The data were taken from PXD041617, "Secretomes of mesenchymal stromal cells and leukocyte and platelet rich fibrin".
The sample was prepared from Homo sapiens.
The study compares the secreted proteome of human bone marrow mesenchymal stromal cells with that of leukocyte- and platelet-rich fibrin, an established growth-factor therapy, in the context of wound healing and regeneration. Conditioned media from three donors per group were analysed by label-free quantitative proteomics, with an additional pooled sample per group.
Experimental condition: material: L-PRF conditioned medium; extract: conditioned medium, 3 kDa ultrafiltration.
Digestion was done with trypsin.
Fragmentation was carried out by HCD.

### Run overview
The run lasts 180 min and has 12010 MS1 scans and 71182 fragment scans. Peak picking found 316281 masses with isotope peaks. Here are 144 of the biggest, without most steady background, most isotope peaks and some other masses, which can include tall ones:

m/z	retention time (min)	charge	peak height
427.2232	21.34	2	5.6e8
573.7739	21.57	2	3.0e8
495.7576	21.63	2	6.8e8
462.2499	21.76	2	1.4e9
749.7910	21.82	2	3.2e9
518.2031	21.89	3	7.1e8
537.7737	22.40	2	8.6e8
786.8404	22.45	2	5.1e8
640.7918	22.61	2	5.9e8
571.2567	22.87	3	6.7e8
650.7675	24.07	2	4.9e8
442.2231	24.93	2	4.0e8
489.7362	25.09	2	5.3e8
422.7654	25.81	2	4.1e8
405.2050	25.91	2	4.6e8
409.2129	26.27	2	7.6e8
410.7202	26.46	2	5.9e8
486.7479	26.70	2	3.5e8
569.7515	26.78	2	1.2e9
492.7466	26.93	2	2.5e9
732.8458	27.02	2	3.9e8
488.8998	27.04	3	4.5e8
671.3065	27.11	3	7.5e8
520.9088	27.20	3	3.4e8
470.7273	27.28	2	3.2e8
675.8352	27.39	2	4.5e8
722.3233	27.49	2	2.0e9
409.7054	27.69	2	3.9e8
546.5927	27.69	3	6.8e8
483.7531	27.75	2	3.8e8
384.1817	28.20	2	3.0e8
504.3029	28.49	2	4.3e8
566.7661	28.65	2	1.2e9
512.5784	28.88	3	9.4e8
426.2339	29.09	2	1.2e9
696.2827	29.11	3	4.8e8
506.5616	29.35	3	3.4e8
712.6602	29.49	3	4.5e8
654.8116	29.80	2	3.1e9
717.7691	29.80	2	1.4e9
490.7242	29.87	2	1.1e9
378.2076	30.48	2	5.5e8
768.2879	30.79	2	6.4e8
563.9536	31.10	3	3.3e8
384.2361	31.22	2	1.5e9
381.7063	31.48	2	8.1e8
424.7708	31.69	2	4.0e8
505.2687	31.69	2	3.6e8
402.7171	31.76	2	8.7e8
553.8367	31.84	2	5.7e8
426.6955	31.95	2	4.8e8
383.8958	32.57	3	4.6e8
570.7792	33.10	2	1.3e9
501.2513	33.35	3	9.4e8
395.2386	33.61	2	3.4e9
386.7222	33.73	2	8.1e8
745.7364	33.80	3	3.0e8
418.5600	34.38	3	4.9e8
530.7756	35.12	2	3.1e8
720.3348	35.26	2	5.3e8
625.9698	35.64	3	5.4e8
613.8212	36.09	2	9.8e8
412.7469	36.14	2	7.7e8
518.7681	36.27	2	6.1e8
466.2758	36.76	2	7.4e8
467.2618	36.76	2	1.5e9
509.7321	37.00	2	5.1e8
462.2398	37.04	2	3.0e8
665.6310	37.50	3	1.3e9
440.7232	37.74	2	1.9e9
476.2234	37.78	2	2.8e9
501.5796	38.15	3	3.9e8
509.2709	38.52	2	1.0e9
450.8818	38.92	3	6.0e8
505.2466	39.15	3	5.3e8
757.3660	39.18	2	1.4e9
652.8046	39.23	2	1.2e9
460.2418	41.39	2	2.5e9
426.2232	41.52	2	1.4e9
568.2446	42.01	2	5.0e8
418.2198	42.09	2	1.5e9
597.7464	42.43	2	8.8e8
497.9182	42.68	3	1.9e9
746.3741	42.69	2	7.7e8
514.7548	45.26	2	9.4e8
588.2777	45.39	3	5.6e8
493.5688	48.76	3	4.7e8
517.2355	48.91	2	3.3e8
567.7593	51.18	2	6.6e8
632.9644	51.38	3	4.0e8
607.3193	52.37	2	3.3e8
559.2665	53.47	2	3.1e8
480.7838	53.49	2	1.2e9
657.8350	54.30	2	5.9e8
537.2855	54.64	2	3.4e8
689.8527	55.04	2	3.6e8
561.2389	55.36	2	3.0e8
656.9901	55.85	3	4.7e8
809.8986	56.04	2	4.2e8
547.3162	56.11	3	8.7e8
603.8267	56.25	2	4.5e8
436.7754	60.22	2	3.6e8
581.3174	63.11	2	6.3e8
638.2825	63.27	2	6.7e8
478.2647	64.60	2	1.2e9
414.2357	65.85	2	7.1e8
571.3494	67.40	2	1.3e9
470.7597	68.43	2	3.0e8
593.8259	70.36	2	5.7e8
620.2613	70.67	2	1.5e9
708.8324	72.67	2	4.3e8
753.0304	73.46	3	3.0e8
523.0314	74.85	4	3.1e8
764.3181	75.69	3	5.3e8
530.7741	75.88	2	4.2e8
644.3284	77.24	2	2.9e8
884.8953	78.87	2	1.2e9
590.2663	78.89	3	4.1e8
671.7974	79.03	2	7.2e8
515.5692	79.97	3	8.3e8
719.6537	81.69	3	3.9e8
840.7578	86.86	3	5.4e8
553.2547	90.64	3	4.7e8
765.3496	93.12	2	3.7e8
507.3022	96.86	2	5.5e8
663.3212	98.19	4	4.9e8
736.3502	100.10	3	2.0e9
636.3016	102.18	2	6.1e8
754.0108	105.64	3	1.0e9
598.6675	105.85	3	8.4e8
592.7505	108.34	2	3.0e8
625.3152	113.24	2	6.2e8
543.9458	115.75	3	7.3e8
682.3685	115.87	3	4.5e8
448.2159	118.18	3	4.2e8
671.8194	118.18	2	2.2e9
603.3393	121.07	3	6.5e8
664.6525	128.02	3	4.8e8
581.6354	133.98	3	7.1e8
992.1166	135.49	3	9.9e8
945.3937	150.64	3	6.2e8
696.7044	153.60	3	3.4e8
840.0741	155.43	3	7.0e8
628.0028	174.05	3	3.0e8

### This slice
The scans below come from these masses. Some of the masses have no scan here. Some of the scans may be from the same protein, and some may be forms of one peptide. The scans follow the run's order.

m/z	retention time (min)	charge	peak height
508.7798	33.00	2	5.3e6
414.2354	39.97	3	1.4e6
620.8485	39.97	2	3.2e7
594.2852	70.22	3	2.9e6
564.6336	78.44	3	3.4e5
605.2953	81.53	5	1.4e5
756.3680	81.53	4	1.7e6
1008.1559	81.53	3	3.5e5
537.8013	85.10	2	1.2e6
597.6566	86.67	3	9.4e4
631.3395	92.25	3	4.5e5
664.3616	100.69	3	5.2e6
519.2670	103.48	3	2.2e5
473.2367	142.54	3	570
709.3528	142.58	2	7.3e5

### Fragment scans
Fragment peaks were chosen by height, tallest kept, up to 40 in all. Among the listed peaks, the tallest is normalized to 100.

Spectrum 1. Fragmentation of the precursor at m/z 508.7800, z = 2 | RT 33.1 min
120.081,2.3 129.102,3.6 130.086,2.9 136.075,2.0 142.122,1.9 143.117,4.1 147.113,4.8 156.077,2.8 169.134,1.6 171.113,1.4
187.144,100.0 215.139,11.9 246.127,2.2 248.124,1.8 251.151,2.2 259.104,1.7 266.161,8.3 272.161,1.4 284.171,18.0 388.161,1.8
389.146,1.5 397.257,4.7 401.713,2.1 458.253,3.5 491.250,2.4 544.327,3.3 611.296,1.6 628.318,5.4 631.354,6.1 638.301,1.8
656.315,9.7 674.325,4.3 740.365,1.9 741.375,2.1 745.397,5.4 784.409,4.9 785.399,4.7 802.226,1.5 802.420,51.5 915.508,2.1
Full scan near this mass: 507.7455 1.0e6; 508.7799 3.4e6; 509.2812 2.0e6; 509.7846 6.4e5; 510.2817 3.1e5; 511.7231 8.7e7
Matched peaks:
147.113	y_1
284.171	y_2
397.257	y_3
544.327	y_4
631.354	y_5
745.397	y_6
802.420	y_7
401.713	y_7²⁺
915.508	y_8
458.253	y_8²⁺
215.139	b_2
272.161	b_3
129.102	y_1-H2O
130.086	y_1-NH3
266.161	y_2-H2O
784.409	y_7-H2O
785.399	y_7-NH3
187.144	a_2
143.117	int. LG-CO
171.113	int. LG
251.151	int. LH
259.104	int. GNS
120.081	F immonium
Matches:
#1 TLGNSFLHK | 99%
Source protein: von Willebrand factor (VWF, P04275)

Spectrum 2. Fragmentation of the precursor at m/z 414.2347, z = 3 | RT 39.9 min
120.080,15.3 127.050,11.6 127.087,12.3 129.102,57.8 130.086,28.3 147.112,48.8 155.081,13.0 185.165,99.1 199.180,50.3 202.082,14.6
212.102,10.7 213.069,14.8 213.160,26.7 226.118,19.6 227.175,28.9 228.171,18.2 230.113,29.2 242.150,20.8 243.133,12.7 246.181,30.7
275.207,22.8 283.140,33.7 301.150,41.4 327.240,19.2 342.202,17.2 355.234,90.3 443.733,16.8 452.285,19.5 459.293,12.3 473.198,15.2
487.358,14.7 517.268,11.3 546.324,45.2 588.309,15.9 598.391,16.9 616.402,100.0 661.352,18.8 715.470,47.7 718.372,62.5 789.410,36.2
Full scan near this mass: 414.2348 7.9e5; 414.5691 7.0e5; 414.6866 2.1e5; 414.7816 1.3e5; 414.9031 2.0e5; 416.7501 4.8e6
Matched peaks:
147.112	y_1
246.181	y_2
459.293	y_4
546.324	y_5
661.352	y_6
718.372	y_7
789.410	y_8
443.733	y_9²⁺
227.175	b_2
355.234	b_4
452.285	b_5
129.102	y_1-H2O
130.086	y_1-NH3
228.171	y_2-H2O
327.240	y_3-H2O
199.180	a_2
127.087	int. GP-CO
155.081	int. GP
202.082	int. SN
226.118	int. AGP
242.150	int. LAG
283.140	int. GPAG
301.150	int. SNV
Matches:
#1 ILAGPAGDSNVVK | 99%
Source protein: von Willebrand factor (VWF, P04275)

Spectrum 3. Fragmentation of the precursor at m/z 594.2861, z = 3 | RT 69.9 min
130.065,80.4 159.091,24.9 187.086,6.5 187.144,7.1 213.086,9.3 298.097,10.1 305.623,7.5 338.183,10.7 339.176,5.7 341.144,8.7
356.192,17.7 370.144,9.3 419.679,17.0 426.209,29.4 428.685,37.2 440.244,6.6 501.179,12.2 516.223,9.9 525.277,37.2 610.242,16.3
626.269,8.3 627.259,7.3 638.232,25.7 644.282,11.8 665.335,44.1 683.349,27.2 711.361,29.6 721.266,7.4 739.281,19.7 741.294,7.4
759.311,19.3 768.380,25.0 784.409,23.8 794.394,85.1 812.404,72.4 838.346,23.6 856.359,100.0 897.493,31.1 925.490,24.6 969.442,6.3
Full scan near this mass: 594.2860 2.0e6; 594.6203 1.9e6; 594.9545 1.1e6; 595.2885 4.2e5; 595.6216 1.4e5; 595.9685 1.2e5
Matched peaks:
356.192	y_3
516.223	y_4
644.282	y_5
759.311	y_6
856.359	y_7
428.685	y_7²⁺
969.442	y_8
426.209	b_4
525.277	b_5
711.361	b_6
812.404	b_7
925.490	b_8
338.183	y_3-H2O
626.269	y_5-H2O
627.259	y_5-NH3
741.294	y_6-H2O
838.346	y_7-H2O
419.679	y_7-H2O²⁺
794.394	b_7-H2O
784.409	a_7
897.493	a_8
213.086	int. PD
298.097	int. C(+57.02)H
341.144	int. PDQ
501.179	int. PDQC(+57.02)
638.232	int. PDQC(+57.02)H
739.281	int. PDQC(+57.02)HT
159.091	W immonium
Matches:
#1 RPGDVWTLPDQC(+57.02)HTV | 99%
Source protein: von Willebrand factor (VWF, P04275)

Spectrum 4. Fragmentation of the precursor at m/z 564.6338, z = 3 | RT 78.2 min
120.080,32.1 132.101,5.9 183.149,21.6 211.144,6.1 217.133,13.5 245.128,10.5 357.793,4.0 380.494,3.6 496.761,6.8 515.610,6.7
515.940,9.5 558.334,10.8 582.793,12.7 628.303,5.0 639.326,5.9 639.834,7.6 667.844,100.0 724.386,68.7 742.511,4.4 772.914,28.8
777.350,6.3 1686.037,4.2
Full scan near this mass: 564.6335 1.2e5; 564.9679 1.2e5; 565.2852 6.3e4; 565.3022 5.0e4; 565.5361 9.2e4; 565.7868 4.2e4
Matched peaks:
558.334	y_5
496.761	y_8²⁺
582.793	y_10²⁺
639.326	y_11²⁺
667.844	y_12²⁺
724.386	y_13²⁺
772.914	y_14²⁺
515.610	y_14³⁺
245.128	b_2
217.133	a_2
183.149	int. PI-CO
211.144	int. PI
120.080	F immonium
515.940	y_14³⁺+i
Matches:
#1 FPIGIGDRYDAAQLR | 99%
Source protein: von Willebrand factor (VWF, P04275)

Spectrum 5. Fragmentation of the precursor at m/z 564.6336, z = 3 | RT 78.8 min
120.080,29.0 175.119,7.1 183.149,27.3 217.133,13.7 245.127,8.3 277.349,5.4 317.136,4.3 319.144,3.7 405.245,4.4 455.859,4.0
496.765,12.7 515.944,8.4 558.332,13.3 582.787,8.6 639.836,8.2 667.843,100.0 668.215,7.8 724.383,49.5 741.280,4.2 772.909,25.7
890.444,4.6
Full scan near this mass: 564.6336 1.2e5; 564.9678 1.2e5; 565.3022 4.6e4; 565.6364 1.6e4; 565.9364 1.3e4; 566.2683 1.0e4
Same precursor as scan 4. The peaks in common include that scan's b_2, y_5, y_8²⁺, y_10²⁺, y_12²⁺, y_13²⁺ and y_14²⁺.
Matched peaks:
175.119	y_1
558.332	y_5
496.765	y_8²⁺
582.787	y_10²⁺
667.843	y_12²⁺
724.383	y_13²⁺
772.909	y_14²⁺
245.127	b_2
217.133	a_2
120.080	F immonium
Matches:
#1 FPIGIGDRYDAAQLR | 99%
Source protein: von Willebrand factor (VWF, P04275)

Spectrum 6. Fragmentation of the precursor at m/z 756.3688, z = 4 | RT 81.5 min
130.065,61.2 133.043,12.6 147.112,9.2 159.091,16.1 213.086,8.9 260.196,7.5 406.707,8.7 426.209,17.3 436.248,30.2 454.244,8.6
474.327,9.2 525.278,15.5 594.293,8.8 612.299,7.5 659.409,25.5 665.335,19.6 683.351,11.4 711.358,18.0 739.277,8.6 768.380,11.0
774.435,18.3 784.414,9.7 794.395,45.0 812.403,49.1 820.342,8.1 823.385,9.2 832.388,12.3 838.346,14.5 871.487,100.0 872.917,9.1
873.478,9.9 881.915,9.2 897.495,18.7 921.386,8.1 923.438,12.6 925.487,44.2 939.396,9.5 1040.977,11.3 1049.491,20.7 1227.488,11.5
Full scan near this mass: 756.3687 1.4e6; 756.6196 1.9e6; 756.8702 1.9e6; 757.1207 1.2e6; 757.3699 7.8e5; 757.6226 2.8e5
Compared with scan 3, the neutral mass is about 1241.61 Da heavier. Shared peaks include that scan's b_4, b_5, b_6, b_7 and b_8. Shifted by that mass, divided by the ion's charge: scan 3's y_7²⁺ to 1049.491 (y_18²⁺ here).
Matched peaks:
147.112	y_1
260.196	y_2
474.327	y_4
659.409	y_6
774.435	y_7
871.487	y_8
436.248	y_8²⁺
1049.491	y_18²⁺
426.209	b_4
525.278	b_5
711.358	b_6
812.403	b_7
406.707	b_7²⁺
925.487	b_8
832.388	b_14²⁺
881.915	b_15²⁺
1040.977	y_18-NH3²⁺
794.395	b_7-H2O
454.244	b_8-H2O²⁺
823.385	b_14-H2O²⁺
872.917	b_15-H2O²⁺
923.438	b_16-H2O²⁺
784.414	a_7
897.495	a_8
213.086	int. PD
612.299	int. PDGQTL
739.277	int. PDQC(+57.02)HT
133.043	C(cam) immonium
159.091	W immonium
Matches:
#1 RPGDVWTLPDQC(+57.02)HTVTC(+57.02)QPDGQTLLK | 99%
Source protein: von Willebrand factor (VWF, P04275)

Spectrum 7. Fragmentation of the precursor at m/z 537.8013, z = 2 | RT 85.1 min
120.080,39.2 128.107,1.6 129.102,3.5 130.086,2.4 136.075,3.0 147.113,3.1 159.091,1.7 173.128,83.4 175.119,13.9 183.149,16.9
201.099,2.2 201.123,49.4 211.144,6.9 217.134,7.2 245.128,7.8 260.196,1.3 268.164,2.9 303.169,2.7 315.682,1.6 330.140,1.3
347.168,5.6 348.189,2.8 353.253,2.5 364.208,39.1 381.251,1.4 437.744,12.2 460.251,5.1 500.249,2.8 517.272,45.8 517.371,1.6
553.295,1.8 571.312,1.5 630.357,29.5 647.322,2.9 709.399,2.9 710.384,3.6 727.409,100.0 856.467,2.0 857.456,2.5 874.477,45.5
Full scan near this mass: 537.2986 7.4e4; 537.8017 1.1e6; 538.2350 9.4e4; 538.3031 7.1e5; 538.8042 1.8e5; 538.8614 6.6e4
Matched peaks:
175.119	y_1
347.168	y_3
460.251	y_4
517.272	y_5
630.357	y_6
315.682	y_6²⁺
727.409	y_7
364.208	y_7²⁺
874.477	y_8
437.744	y_8²⁺
201.123	b_2
348.189	b_3
330.140	y_3-NH3
500.249	y_5-NH3
709.399	y_7-H2O
710.384	y_7-NH3
856.467	y_8-H2O
857.456	y_8-NH3
173.128	a_2
183.149	int. PI-CO
211.144	int. PI
217.134	int. FP-CO
245.128	int. FP
268.164	int. PIG
381.251	int. PIGI
553.295	int. PIGIGD
120.080	F immonium
Matches:
#1 TVFPIGIGDR | 99%
Source protein: von Willebrand factor (VWF, P04275)

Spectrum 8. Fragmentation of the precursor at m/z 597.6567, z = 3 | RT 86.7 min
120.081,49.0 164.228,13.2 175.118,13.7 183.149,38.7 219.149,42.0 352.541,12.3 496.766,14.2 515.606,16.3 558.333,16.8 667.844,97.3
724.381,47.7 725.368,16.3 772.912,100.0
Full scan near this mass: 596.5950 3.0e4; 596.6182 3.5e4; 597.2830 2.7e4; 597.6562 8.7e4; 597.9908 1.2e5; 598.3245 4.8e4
Compared with scan 4, the neutral mass is about 99.07 Da heavier. The peaks in common include scan 4's y_5, y_8²⁺, y_12²⁺, y_13²⁺, y_14²⁺ and y_14³⁺.
Matched peaks:
175.118	y_1
558.333	y_5
496.766	y_8²⁺
667.844	y_12²⁺
724.381	y_13²⁺
772.912	y_14²⁺
515.606	y_14³⁺
219.149	a_2
120.081	F immonium
Matches:
#1 VFPIGIGDRYDAAQLR | 90%
Source protein: von Willebrand factor (VWF, P04275)

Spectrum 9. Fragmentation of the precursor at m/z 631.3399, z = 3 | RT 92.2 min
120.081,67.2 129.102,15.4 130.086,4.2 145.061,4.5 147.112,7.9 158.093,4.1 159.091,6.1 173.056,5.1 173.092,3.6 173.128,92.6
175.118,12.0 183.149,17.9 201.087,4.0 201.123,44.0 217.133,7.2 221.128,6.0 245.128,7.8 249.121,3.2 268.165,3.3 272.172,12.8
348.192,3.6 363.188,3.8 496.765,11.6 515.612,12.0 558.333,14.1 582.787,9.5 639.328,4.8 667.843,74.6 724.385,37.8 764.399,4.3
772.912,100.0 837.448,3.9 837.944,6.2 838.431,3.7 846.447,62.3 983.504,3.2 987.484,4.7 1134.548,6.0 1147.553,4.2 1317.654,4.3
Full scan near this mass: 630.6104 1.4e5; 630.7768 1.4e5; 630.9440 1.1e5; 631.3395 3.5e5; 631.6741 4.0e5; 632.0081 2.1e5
Against scan 8, this peptide measures about 101.05 Da heavier. Recurring here: scan 8's y_1, y_8²⁺, y_13²⁺, y_14²⁺ and y_14³⁺.
Matched peaks:
175.118	y_1
496.765	y_8²⁺
582.787	y_10²⁺
639.328	y_11²⁺
724.385	y_13²⁺
772.912	y_14²⁺
515.612	y_14³⁺
846.447	y_15²⁺
201.123	b_2
348.192	b_3
558.333	b_5
667.843	b_12²⁺
158.093	y_1-NH3
1147.553	y_10-NH3
764.399	y_14-NH3²⁺
837.448	y_15-H2O²⁺
837.944	y_15-NH3²⁺
1317.654	b_12-NH3
173.128	a_2
145.061	int. GD-CO
173.056	int. GD
217.133	int. FP-CO
245.128	int. FP
268.165	int. PIG
120.081	F immonium
Matches:
#1 TVFPIGIGDRYDAAQLR | 99%
Source protein: von Willebrand factor (VWF, P04275)

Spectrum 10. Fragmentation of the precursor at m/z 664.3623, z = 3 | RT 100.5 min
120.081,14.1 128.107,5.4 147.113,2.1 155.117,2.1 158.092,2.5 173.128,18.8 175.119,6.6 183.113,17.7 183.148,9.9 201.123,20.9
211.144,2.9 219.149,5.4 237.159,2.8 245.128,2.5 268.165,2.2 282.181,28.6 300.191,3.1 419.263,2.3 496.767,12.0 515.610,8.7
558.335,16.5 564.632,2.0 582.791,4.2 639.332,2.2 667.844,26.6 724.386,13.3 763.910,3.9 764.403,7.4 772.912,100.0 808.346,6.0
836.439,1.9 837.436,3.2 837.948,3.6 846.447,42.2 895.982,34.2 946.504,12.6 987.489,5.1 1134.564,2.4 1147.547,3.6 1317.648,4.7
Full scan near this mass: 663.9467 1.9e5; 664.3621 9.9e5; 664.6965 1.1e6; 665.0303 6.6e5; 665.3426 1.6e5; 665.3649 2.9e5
Relative to scan 9, this peptide measures about 99.07 Da heavier. Recurring here: that scan's y_1, y_8²⁺, y_10²⁺, y_11²⁺, y_13²⁺, y_14²⁺ and y_15²⁺. Moved by the same mass: that scan's b_2 to 300.191 (b_3 here).
Matched peaks:
175.119	y_1
558.335	y_5
496.767	y_8²⁺
582.791	y_10²⁺
639.332	y_11²⁺
667.844	y_12²⁺
724.386	y_13²⁺
772.912	y_14²⁺
846.447	y_15²⁺
564.632	y_15³⁺
895.982	y_16²⁺
946.504	y_17²⁺
201.123	b_2
300.191	b_3
158.092	y_1-NH3
1147.547	y_10-NH3
1317.648	y_12-NH3
763.910	y_14-H2O²⁺
764.403	y_14-NH3²⁺
837.436	y_15-H2O²⁺
183.113	b_2-H2O
282.181	b_3-H2O
173.128	a_2
183.148	int. PI-CO
211.144	int. PI
245.128	int. FP
268.165	int. PIG
120.081	F immonium
Matches:
#1 VTVFPIGIGDRYDAAQLR | 99%
Source protein: von Willebrand factor (VWF, P04275)

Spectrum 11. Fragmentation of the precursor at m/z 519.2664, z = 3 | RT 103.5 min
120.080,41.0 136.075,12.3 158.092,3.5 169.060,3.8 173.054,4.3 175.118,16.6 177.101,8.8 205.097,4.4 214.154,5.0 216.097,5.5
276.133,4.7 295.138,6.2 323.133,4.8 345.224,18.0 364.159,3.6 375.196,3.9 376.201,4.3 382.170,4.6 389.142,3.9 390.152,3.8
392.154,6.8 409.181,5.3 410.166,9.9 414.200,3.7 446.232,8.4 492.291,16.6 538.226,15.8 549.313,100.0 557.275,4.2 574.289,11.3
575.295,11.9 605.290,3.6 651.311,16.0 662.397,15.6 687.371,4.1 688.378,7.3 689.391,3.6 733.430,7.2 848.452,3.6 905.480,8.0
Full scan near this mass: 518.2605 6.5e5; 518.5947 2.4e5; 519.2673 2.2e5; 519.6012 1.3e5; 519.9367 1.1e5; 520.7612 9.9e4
Matched peaks:
175.118	y_1
345.224	y_3
492.291	y_4
549.313	y_5
662.397	y_6
733.430	y_7
848.452	y_8
905.480	y_9
169.060	b_2
323.133	b_4
410.166	b_5
538.226	b_6
651.311	b_7
158.092	y_1-NH3
392.154	b_5-H2O
295.138	a_4
382.170	a_5
173.054	int. GD
177.101	int. GF-CO
205.097	int. GF
216.097	int. SQ
276.133	int. GFA
414.200	int. QIGD
120.080	F immonium
Matches:
#1 (-18.01)-EGGPSQIGDALGFAVR | 70%
Source protein: von Willebrand factor (VWF, P04275), if the peptide is right

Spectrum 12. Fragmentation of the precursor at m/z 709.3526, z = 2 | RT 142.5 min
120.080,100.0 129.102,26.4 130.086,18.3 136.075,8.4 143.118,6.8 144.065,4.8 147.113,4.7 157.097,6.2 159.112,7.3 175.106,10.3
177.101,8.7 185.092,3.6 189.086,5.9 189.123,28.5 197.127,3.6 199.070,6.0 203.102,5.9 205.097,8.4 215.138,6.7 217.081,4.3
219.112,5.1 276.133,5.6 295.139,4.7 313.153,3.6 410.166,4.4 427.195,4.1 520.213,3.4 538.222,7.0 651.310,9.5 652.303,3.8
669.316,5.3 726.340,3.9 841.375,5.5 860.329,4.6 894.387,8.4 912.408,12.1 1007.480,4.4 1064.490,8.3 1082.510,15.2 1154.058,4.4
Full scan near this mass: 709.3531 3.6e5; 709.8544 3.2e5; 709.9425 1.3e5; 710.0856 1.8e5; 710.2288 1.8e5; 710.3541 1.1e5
Matched peaks:
189.123	y_2
669.316	b_7
726.340	b_8
841.375	b_9
912.408	b_10
1082.510	b_12
410.166	b_5-H2O
538.222	b_6-H2O
651.310	b_7-H2O
652.303	b_7-NH3
894.387	b_10-H2O
1007.480	b_11-H2O
1064.490	b_12-H2O
157.097	int. PS-CO
177.101	int. GF-CO
185.092	int. PS
205.097	int. GF
219.112	int. FA
276.133	int. GFA
120.080	F immonium
Matches:
#1 EGGPSQIGDALGFAV | 90%
Source protein: von Willebrand factor (VWF, P04275)

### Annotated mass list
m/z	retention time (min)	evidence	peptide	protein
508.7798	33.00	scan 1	TLGNSFLHK	VWF
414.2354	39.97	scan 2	ILAGPAGDSNVVK	VWF
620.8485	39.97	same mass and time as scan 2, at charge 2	ILAGPAGDSNVVK	VWF
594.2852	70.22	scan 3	RPGDVWTLPDQC(+57.02)HTV	VWF
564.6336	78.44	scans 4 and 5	FPIGIGDRYDAAQLR	VWF
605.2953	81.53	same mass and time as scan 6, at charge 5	RPGDVWTLPDQC(+57.02)HTVTC(+57.02)QPDGQTLLK	VWF
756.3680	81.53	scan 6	RPGDVWTLPDQC(+57.02)HTVTC(+57.02)QPDGQTLLK	VWF
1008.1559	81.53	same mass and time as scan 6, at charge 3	RPGDVWTLPDQC(+57.02)HTVTC(+57.02)QPDGQTLLK	VWF
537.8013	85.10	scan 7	TVFPIGIGDR	VWF
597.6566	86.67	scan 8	VFPIGIGDRYDAAQLR	VWF
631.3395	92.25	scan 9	TVFPIGIGDRYDAAQLR	VWF
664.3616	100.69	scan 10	VTVFPIGIGDRYDAAQLR	VWF
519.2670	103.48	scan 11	(-18.01)-EGGPSQIGDALGFAVR (uncertain)	VWF, if the peptide is right
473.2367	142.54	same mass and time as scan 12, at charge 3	EGGPSQIGDALGFAV	VWF
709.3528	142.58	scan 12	EGGPSQIGDALGFAV	VWF

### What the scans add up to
- Scans 1, 2, 3, 4, 5, 6, 7, 8, 9, 10 and 12: 10 peptides of von Willebrand factor (VWF, P04275). These scans cover residues 1764-1778, 1820-1850, 1862-1870 and 1888-1913 of its 2813 residues. Scan 11 may belong here too.